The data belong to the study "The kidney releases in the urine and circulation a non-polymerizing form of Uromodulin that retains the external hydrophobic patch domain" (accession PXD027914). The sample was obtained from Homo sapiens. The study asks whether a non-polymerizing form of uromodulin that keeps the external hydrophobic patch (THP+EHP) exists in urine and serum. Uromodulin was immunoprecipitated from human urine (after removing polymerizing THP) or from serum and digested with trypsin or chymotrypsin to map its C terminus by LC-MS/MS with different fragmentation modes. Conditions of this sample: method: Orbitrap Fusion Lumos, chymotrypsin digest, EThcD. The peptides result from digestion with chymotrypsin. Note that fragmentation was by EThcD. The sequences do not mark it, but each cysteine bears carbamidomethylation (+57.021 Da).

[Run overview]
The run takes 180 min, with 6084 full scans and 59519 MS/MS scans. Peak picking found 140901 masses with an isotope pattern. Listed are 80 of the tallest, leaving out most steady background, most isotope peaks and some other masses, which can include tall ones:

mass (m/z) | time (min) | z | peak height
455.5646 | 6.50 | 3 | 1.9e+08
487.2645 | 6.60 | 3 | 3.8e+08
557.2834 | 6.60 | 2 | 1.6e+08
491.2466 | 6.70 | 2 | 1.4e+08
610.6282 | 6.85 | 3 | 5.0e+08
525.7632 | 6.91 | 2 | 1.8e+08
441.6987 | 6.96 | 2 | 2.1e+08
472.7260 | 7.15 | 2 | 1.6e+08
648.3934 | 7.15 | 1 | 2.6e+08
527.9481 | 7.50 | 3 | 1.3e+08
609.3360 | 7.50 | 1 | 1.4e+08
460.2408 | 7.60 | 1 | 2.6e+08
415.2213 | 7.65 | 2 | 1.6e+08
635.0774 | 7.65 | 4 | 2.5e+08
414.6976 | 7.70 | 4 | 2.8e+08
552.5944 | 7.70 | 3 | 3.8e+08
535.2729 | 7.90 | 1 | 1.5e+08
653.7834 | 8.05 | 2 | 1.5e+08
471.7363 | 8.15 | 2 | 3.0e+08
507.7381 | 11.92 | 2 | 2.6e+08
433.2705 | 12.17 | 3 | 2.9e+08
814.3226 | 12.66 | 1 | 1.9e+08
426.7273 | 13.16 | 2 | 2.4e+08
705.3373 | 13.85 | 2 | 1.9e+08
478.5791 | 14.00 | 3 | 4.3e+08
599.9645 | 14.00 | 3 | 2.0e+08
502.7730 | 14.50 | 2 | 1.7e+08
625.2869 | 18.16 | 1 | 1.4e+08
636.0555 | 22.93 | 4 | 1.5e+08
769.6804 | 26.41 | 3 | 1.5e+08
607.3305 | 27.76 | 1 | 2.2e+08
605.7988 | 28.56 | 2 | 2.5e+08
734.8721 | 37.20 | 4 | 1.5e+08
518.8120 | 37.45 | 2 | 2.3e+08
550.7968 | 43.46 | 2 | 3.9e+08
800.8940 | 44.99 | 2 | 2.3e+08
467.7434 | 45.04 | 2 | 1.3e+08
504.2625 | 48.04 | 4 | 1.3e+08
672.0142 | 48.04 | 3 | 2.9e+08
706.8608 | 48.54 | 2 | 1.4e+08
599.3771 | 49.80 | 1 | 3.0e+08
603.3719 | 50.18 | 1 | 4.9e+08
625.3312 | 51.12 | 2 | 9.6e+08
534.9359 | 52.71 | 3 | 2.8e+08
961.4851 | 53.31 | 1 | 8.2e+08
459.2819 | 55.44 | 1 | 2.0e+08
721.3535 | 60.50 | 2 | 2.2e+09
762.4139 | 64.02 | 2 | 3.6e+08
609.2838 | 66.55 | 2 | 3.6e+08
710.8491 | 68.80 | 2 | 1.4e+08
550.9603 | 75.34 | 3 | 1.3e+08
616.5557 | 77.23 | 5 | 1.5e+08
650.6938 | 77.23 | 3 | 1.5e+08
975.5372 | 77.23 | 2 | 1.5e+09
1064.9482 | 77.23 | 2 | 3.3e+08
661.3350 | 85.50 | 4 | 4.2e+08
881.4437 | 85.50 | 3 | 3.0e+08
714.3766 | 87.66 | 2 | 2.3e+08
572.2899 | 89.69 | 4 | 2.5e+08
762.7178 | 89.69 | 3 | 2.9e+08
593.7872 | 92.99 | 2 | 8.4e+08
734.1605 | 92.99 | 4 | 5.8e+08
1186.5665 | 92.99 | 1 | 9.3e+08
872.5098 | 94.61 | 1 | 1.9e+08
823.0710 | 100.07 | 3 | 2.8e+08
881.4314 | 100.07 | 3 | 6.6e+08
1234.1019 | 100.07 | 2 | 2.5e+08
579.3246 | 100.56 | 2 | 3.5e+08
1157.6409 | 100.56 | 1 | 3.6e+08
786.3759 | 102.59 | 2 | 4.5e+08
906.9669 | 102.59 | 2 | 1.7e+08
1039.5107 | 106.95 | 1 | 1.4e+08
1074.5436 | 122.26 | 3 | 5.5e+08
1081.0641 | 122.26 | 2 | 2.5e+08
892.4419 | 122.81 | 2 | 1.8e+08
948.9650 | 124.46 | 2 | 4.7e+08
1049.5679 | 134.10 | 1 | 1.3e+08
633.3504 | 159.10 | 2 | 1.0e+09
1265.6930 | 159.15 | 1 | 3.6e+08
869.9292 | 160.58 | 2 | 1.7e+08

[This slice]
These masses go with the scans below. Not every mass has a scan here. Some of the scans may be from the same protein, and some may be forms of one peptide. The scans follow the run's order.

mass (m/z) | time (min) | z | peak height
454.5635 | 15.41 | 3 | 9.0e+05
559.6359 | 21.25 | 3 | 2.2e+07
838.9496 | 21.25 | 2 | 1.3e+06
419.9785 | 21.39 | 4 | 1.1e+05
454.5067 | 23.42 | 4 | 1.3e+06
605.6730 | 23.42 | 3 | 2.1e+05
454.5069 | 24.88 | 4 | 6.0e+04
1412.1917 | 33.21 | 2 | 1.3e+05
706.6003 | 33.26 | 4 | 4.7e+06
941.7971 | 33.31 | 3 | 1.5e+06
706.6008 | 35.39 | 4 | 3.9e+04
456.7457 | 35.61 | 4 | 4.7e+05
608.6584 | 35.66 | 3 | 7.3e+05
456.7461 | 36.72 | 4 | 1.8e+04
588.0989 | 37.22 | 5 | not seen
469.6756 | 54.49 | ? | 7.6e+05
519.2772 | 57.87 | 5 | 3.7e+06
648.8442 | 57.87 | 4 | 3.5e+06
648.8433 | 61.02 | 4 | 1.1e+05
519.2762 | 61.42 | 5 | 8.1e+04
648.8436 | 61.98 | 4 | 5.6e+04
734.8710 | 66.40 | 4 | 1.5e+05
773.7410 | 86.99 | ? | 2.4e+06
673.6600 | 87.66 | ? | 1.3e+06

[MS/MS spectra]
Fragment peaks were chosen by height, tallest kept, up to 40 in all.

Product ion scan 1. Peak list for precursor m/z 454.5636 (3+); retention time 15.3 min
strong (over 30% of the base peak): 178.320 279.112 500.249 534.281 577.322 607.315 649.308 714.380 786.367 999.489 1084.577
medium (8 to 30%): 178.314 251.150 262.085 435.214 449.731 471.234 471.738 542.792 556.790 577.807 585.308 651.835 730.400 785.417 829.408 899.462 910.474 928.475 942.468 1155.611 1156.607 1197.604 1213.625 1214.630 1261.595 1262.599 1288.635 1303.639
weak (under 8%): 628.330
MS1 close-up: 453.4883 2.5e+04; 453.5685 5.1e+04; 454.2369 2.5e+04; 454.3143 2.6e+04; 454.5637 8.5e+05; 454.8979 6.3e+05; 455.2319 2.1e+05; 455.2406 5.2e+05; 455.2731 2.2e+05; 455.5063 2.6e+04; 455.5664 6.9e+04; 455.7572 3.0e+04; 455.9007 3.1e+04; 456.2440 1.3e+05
Annotation: 262.085 [b2], 279.112 [c2], 435.214 [c3], 471.738 [c7++], 500.249 [c8++], 534.281 [c4], 542.792 [z9++], 556.790 [c9++], 577.322 [z5], 607.315 [c10++], 649.308 [c5], 714.380 [z6], 730.400 [y6], 786.367 [c6], 829.408 [z7], 928.475 [z8], 942.468 [c7], 999.489 [c8], 1084.577 [z9], 1213.625 [c10]
Interpretation: TCRVDHRGLTF
Estimated confidence: near certain, 99%
Alternative assignments: -

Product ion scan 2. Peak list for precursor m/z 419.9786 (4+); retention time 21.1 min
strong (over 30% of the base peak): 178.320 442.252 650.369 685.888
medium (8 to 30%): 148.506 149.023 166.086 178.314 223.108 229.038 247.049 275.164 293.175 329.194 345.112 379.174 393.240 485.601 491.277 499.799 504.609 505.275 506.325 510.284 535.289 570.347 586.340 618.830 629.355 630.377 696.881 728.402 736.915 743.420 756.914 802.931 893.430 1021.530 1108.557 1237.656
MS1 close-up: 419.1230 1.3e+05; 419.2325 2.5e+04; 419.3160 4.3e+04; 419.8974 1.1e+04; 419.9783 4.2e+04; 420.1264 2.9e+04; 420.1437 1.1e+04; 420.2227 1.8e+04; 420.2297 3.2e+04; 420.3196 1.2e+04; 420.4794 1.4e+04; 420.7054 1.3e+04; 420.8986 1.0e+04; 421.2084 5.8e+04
Annotation: 166.086 [y1], 223.108 [y2], 329.194 [c6++], 379.174 [z4], 393.240 [c7++], 442.252 [c4], 485.601 [b13+++], 491.277 [c13+++], 504.609 [b14+++], 506.325 [c9++], 510.284 [c14+++], 535.289 [z14+++], 570.347 [c5], 586.340 [c10++], 618.830 [z11++], 650.369 [c11++], 685.888 [c12++], 696.881 [z12++], 893.430 [z8], 1021.530 [z9], 1108.557 [z10], 1237.656 [z11+H]
Interpretation: GNPRKSKLICQATGF
Estimated confidence: near certain, 99%
Alternative assignments: -

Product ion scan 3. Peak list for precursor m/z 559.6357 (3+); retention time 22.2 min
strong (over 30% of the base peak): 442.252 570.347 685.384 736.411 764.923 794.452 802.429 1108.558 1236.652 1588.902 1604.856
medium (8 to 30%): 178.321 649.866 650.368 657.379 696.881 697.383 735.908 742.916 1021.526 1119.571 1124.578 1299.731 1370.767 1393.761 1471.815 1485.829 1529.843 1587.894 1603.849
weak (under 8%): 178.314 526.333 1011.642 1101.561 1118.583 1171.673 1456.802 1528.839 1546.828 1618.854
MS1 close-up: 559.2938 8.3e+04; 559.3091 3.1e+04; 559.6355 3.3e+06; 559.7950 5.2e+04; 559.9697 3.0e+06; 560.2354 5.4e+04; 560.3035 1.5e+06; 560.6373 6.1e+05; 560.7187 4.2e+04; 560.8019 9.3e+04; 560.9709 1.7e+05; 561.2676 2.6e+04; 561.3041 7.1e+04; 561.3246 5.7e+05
The same neutral mass as scan 2, at another charge. Recurring here: that scan's c4, c5, c11++, z9, z10 and z12++.
Annotation: 442.252 [c4], 570.347 [c5], 650.368 [c11++], 657.379 [c6], 696.881 [z12++], 697.383 [z12++ 13C], 736.411 [c13++], 764.923 [c14++], 802.429 [z14++], 1011.642 [c9], 1021.526 [z9], 1108.558 [z10], 1124.578 [y10], 1171.673 [c10], 1236.652 [z11], 1299.731 [c11], 1370.767 [c12], 1393.761 [z12+H], 1471.815 [c13], 1528.839 [c14], 1603.849 [z14], 1604.856 [z14+H]
Interpretation: GNPRKSKLICQATGF
Estimated confidence: near certain, 99%
Alternative assignments: -

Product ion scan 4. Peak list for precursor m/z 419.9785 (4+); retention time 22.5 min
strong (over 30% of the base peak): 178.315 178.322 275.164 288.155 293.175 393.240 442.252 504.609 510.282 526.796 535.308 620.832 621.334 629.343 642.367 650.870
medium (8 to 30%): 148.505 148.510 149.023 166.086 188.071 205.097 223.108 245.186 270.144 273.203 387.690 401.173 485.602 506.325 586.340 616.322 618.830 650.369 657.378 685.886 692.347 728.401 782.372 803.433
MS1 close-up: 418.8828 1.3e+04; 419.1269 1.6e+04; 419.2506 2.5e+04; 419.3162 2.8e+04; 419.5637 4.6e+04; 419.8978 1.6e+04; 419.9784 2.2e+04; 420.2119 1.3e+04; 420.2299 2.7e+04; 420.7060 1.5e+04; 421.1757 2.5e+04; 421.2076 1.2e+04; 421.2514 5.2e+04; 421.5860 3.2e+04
The same neutral mass as scan 3, in a different charge state and at about the same time. Recurring here: scan 3's c4, c6 and c11++.
Annotation: 166.086 [y1], 205.097 [y2-H2O], 223.108 [y2], 393.240 [c7++], 442.252 [c4], 485.602 [b13+++], 504.609 [b14+++], 506.325 [c9++], 510.282 [c14+++], 535.308 [b5-H2O], 586.340 [c10++], 618.830 [z11++], 650.369 [c11++], 650.870 [c11++ 13C], 657.378 [c6], 685.886 [c12++]
Interpretation: GNPRKSKLICQATGF
Estimated confidence: near certain, 99%
Alternative assignments: -

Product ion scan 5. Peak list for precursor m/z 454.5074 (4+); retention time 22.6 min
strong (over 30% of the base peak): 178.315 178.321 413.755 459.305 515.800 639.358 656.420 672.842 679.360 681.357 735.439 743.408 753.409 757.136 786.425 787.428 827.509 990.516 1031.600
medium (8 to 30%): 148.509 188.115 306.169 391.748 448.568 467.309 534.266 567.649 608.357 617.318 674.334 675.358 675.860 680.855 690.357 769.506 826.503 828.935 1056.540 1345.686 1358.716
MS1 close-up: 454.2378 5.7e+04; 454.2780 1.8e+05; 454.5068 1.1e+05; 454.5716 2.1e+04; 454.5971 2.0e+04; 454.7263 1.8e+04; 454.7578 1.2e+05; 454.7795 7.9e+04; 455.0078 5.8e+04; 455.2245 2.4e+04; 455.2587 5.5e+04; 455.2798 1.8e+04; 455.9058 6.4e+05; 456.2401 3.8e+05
Annotation: 413.755 [z7++], 459.305 [z4], 467.309 [c4], 515.800 [z9++], 567.649 [c15+++], 639.358 [c6], 675.358 [z12++], 675.860 [z12++ 13C], 679.360 [c12++], 743.408 [c13++], 753.409 [z13++], 786.425 [c7], 787.428 [c7 13C], 826.503 [z7], 827.509 [z7+H], 990.516 [c9], 1031.600 [z9+H]
Interpretation: VPPRDGFFGNPRKSKL
Estimated confidence: near certain, 99%
Alternative assignments: -

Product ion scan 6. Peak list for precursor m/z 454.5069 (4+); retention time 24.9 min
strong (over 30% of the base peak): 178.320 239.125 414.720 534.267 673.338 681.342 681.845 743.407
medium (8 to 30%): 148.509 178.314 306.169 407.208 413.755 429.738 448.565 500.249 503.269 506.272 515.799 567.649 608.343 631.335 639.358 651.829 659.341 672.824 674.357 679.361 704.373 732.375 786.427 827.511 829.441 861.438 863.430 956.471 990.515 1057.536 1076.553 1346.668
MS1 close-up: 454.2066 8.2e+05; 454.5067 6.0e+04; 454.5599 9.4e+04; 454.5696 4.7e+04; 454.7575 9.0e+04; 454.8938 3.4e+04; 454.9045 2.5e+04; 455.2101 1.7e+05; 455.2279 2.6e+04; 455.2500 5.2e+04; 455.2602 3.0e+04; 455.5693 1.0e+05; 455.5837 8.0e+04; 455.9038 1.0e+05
Same precursor as scan 5, but 2 min later. Recurring here: that scan's c6, c7, c9, c12++, c13++, c15+++, z7++ and z9++.
Annotation: 413.755 [z7++], 429.738 [y15++++], 515.799 [z9++], 567.649 [c15+++], 639.358 [c6], 674.357 [y12-H2O++], 679.361 [c12++], 743.407 [c13++], 786.427 [c7], 827.511 [z7+H], 956.471 [b9-NH3], 990.515 [c9]
Interpretation: VPPRDGFFGNPRKSKL
Estimated confidence: very likely, 90%
Alternative assignments: -

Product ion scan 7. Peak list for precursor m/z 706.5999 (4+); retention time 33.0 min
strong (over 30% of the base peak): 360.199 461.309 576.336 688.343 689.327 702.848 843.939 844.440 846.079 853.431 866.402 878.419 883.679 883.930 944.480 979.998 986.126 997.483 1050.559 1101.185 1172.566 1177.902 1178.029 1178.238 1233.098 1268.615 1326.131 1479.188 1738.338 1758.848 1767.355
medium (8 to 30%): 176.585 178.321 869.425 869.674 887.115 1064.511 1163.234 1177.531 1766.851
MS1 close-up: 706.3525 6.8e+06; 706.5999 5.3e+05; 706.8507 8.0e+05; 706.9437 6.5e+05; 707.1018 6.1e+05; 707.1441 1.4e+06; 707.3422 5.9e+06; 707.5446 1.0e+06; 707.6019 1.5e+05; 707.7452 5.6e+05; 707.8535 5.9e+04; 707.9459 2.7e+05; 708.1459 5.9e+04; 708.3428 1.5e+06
Annotation: 360.199 [c3], 844.440 [c16++], 853.431 [c25+++], 866.402 [z8], 887.115 [c26+++], 944.480 [c18++], 979.998 [c19++], 1233.098 [z24++], 1326.131 [z26++]
Interpretation: REGKQVGSGVTTDQVQAEAKESGPTTY
Estimated confidence: very likely, 90%
Alternative assignments: -

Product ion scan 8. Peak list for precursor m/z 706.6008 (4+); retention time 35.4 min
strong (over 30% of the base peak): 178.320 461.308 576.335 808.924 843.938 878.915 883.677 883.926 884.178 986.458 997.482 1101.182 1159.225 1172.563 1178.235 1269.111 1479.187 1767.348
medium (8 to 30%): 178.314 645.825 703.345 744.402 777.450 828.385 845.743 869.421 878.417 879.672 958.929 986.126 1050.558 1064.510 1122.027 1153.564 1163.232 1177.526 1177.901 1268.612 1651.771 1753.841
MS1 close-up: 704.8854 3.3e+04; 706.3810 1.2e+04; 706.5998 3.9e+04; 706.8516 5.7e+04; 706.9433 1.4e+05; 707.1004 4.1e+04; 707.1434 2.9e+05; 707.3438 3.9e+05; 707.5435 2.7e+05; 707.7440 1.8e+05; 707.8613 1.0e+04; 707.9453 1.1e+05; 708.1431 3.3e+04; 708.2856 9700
Annotation: 1064.510 [y10-H2O]
Interpretation: REGKQVGSGVTTDQVQAEAKESGPTTY
Estimated confidence: toss-up, 40%
Alternative assignments: -

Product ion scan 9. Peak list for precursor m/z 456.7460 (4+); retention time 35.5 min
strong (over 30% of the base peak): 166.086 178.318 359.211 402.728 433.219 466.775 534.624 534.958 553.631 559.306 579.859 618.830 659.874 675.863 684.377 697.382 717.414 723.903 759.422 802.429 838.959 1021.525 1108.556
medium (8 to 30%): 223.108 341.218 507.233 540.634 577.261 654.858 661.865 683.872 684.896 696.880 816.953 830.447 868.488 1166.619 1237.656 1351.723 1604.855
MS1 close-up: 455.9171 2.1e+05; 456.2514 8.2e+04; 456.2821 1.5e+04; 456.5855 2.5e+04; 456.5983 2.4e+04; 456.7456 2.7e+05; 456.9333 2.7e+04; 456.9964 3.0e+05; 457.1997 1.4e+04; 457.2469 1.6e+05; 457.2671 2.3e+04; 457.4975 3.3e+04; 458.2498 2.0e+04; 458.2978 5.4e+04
Relative to scan 2, this peptide measures about 147.07 Da heavier. The peaks in common include that scan's y1, y2, z9, z10, z11++ and z12++. Moved by the same mass, divided by the ion's charge: that scan's b13+++ to 534.624 (b14+++ here), b14+++ to 553.631 (b15+++ here), c5 to 717.414 (c6 here), c6++ to 402.728 (c7++ here), c7++ to 466.775 (c8++ here).
Annotation: 166.086 [y1], 223.108 [y2], 359.211 [c6++], 402.728 [c7++], 433.219 [c4], 466.775 [c8++], 507.233 [z5], 534.624 [b14+++], 534.958 [b14+++ 13C], 553.631 [b15+++], 559.306 [c15+++], 579.859 [c10++], 618.830 [z11++], 659.874 [c11++], 696.880 [z12++], 697.382 [z12++ 13C], 717.414 [c6], 723.903 [c12++], 759.422 [c13++], 802.429 [z14++], 1021.525 [z9], 1108.556 [z10], 1237.656 [z11+H], 1604.855 [z14+H]
Interpretation: FGNPRKSKLICQATGF
Estimated confidence: near certain, 99%
Alternative assignments: -

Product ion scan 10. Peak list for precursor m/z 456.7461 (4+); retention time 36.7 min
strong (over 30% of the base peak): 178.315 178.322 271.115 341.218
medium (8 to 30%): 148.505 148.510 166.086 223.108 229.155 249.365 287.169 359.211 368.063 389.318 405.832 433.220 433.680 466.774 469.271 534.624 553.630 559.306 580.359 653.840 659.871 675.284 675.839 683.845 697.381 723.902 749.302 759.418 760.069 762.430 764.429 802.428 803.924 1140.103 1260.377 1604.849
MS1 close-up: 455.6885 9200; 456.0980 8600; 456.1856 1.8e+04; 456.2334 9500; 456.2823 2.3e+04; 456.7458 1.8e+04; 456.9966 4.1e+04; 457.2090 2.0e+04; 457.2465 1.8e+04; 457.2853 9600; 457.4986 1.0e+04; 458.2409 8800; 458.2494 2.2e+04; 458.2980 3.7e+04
Same precursor as scan 9. Shared peaks include that scan's c8++, c11++, c12++, c13++, c15+++, y1, y2 and z14++.
Annotation: 166.086 [y1], 223.108 [y2], 359.211 [c6++], 433.220 [c4], 466.774 [c8++], 534.624 [b14+++], 553.630 [b15+++], 559.306 [c15+++], 659.871 [c11++], 723.902 [c12++], 759.418 [c13++], 802.428 [z14++], 1604.849 [z14+H]
Interpretation: FGNPRKSKLICQATGF
Estimated confidence: near certain, 99%
Alternative assignments: -

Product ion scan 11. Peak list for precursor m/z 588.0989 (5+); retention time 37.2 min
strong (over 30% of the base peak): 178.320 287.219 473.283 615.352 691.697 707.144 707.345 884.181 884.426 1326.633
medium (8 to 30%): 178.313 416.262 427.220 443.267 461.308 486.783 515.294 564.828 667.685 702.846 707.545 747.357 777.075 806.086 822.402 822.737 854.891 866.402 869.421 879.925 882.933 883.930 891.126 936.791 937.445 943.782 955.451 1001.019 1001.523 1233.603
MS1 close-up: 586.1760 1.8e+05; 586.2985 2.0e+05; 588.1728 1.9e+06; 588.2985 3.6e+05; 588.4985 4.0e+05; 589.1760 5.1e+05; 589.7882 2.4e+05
Against scan 7, this peptide measures about 113.09 Da heavier. Recurring here: scan 7's z8. Moved by the same mass, divided by the ion's charge: scan 7's c3 to 473.283 (c4 here), c18++ to 1001.019 (c19++ here), c25+++ to 891.126 (c26+++ here).
Annotation: 287.219 [c2], 416.262 [c3], 443.267 [c8++], 473.283 [c4], 486.783 [c9++], 515.294 [c10++], 564.828 [c11++], 615.352 [c12++], 667.685 [c19+++], 777.075 [c22+++], 806.086 [c23+++], 822.402 [z24+++], 822.737 [z24+++ 13C], 854.891 [z16++], 866.402 [z8], 884.426 [z26+++], 891.126 [c26+++], 937.445 [z9], 1001.019 [c19++], 1001.523 [c19++ 13C]
Interpretation: LREGKQVGSGVTTDQVQAEAKESGPTTY
Estimated confidence: very likely, 90%
Alternative assignments: -

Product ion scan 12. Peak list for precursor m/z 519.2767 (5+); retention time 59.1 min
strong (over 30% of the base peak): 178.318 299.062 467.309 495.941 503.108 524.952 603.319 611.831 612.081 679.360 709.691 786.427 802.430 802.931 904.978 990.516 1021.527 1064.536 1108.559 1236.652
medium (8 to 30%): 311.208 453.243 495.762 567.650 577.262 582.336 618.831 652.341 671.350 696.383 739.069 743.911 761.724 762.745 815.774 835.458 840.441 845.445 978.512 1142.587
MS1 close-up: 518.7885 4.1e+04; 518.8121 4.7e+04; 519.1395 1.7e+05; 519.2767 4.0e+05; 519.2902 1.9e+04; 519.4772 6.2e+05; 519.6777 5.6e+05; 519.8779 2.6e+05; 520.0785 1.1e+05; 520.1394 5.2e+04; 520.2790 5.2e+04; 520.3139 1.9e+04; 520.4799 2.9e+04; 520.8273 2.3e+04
Against scan 9, the neutral mass is about 768.39 Da heavier. Recurring here: scan 9's z9, z10, z11++ and z14++.
Annotation: 311.208 [c3], 453.243 [c12+++], 467.309 [c4], 495.762 [c9++], 495.941 [c13+++], 524.952 [c14+++], 567.650 [c15+++], 582.336 [c5], 603.319 [z16+++], 618.831 [z11++], 652.341 [z17+++], 671.350 [z18+++], 679.360 [c12++], 696.383 [c18+++], 709.691 [z19+++], 739.069 [c19+++], 761.724 [z20+++], 762.745 [c20+++], 786.427 [c7], 802.430 [z14++], 802.931 [z14++ 13C], 990.516 [c9], 1021.527 [z9], 1108.559 [z10], 1236.652 [z11]
Interpretation: VPPRDGFFGNPRKSKLICQATGF
Estimated confidence: near certain, 99%
Alternative assignments: -

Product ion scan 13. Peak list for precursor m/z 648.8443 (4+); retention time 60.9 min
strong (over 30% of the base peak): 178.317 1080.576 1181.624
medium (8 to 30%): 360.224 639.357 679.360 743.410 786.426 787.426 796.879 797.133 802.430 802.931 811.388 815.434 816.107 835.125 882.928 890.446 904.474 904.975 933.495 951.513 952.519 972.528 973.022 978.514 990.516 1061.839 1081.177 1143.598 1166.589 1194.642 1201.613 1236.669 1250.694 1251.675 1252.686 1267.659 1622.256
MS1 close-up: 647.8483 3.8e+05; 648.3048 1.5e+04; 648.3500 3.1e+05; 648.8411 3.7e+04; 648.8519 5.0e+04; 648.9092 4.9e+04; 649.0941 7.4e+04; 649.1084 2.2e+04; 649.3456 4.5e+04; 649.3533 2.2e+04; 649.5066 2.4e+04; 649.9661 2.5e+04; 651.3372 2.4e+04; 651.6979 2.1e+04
Same neutral mass as scan 12, in a different charge state, but 2 min later. Recurring here: scan 12's c7, c9, c12++ and z14++.
Annotation: 639.357 [c6], 679.360 [c12++], 743.410 [c13++], 786.426 [c7], 802.430 [z14++], 802.931 [z14++ 13C], 815.434 [c22+++], 904.474 [z16++], 904.975 [z16++ 13C], 933.495 [c8], 990.516 [c9], 1201.613 [c11]
Interpretation: VPPRDGFFGNPRKSKLICQATGF
Estimated confidence: very likely, 90%
Alternative assignments: -

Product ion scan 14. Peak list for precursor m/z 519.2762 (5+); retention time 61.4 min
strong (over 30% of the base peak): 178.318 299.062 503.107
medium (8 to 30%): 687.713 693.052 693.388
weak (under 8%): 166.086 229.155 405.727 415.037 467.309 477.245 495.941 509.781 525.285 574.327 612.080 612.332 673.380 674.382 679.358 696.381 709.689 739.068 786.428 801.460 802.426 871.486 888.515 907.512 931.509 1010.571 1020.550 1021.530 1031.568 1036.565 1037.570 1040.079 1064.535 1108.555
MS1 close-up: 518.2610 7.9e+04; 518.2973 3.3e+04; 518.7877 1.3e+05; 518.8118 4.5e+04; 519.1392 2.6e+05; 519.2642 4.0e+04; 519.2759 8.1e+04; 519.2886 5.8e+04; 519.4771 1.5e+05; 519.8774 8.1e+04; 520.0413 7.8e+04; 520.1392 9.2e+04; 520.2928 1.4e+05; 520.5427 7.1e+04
The same precursor as scan 12, but 2 min later. Recurring here: scan 12's c12++, c13+++, c18+++, c19+++, z9, z10, z14++ and z19+++.
Annotation: 166.086 [y1], 467.309 [c4], 495.941 [c13+++], 679.358 [c12++], 696.381 [c18+++], 709.689 [z19+++], 739.068 [c19+++], 786.428 [c7], 802.426 [z14++], 907.512 [c16++], 1021.530 [z9], 1108.555 [z10]
Interpretation: VPPRDGFFGNPRKSKLICQATGF
Estimated confidence: very likely, 90%
Alternative assignments: -

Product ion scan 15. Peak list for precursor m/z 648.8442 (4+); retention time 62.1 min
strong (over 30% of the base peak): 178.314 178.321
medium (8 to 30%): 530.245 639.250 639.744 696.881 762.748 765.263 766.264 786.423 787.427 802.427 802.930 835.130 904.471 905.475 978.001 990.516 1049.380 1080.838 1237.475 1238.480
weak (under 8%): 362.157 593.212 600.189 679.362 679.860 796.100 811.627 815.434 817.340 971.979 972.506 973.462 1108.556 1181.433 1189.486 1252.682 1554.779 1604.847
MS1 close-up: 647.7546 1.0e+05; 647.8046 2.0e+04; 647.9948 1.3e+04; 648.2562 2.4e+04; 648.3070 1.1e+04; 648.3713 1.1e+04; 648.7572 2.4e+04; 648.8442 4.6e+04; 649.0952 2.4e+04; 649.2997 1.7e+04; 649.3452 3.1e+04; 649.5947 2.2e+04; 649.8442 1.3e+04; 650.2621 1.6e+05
Same precursor as scan 13. The peaks in common include scan 13's c7, c9, c12++, c22+++, z14++ and z16++.
Annotation: 679.362 [c12++], 679.860 [c12++ 13C], 696.881 [z12++], 762.748 [c20+++], 786.423 [c7], 802.427 [z14++], 802.930 [z14++ 13C], 815.434 [c22+++], 904.471 [z16++], 978.001 [z17++], 990.516 [c9], 1108.556 [z10], 1252.682 [y11], 1604.847 [z14+H]
Interpretation: VPPRDGFFGNPRKSKLICQATGF
Estimated confidence: very likely, 90%
Alternative assignments: -

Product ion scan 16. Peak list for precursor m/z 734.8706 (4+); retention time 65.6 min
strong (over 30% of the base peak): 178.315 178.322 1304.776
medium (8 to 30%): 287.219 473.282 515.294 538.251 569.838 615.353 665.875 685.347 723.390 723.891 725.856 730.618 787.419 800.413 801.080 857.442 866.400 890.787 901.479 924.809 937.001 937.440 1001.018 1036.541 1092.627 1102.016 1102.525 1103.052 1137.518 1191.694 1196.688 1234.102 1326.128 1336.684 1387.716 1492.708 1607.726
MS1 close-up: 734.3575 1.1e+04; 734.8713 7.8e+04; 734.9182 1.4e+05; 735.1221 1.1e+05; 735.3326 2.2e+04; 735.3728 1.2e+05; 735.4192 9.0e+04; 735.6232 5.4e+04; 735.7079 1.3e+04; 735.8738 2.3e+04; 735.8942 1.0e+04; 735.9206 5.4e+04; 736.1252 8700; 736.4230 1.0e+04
The same neutral mass as scan 11, at another charge, but 28 min later. Recurring here: that scan's c2, c4, c10++, c12++, c19++, z8 and z9.
Annotation: 287.219 [c2], 473.282 [c4], 515.294 [c10++], 538.251 [y5], 615.353 [c12++], 665.875 [c13++], 723.390 [c14++], 723.891 [c14++ 13C], 730.618 [parent-NH3++++], 787.419 [c15++], 800.413 [b23+++], 857.442 [c25+++], 866.400 [z8], 924.809 [c27+++], 937.440 [z9], 1001.018 [c19++], 1036.541 [c20++], 1137.518 [z11], 1326.128 [z26++], 1492.708 [z14], 1607.726 [z15]
Interpretation: LREGKQVGSGVTTDQVQAEAKESGPTTY
Estimated confidence: very likely, 90%
Alternative assignments: -

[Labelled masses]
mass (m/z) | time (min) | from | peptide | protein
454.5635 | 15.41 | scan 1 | TCRVDHRGLTF | IGHM (or a close relative)
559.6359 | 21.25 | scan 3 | GNPRKSKLICQATGF | IGHM (or a close relative)
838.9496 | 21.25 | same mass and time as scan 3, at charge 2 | GNPRKSKLICQATGF | IGHM (or a close relative)
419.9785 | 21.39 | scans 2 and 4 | GNPRKSKLICQATGF | IGHM (or a close relative)
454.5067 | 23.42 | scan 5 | VPPRDGFFGNPRKSKL | IGHM (or a close relative)
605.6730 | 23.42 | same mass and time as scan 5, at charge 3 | VPPRDGFFGNPRKSKL | IGHM (or a close relative)
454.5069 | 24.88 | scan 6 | VPPRDGFFGNPRKSKL | IGHM (or a close relative)
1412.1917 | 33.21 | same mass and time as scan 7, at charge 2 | REGKQVGSGVTTDQVQAEAKESGPTTY | IGHM (or a close relative)
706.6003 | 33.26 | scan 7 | REGKQVGSGVTTDQVQAEAKESGPTTY | IGHM (or a close relative)
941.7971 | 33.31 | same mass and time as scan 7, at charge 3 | REGKQVGSGVTTDQVQAEAKESGPTTY | IGHM (or a close relative)
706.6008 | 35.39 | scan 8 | REGKQVGSGVTTDQVQAEAKESGPTTY (only a guess) | IGHM (or a close relative), if the peptide is right
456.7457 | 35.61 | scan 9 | FGNPRKSKLICQATGF | IGHM (or a close relative)
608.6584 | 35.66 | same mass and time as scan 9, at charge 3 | FGNPRKSKLICQATGF | IGHM (or a close relative)
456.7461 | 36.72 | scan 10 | FGNPRKSKLICQATGF | IGHM (or a close relative)
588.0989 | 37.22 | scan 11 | LREGKQVGSGVTTDQVQAEAKESGPTTY | IGHM (or a close relative)
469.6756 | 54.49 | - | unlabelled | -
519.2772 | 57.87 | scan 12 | VPPRDGFFGNPRKSKLICQATGF | IGHM (or a close relative)
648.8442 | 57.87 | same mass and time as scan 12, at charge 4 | VPPRDGFFGNPRKSKLICQATGF | IGHM (or a close relative)
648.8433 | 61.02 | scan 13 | VPPRDGFFGNPRKSKLICQATGF | IGHM (or a close relative)
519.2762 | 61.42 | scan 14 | VPPRDGFFGNPRKSKLICQATGF | IGHM (or a close relative)
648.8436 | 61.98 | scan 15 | VPPRDGFFGNPRKSKLICQATGF | IGHM (or a close relative)
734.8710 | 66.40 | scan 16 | LREGKQVGSGVTTDQVQAEAKESGPTTY | IGHM (or a close relative)
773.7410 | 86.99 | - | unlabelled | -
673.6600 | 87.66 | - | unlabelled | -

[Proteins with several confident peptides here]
- Scans 1, 2, 3, 4, 5, 6, 7, 9, 10, 11, 12, 13, 14, 15 and 16: 7 peptides of Immunoglobulin heavy constant mu (IGHM, P01871). These scans cover residues 117-139, 149-176 and 196-206 of its 474 residues. Each could also come from a close relative. Scan 8 may belong here too.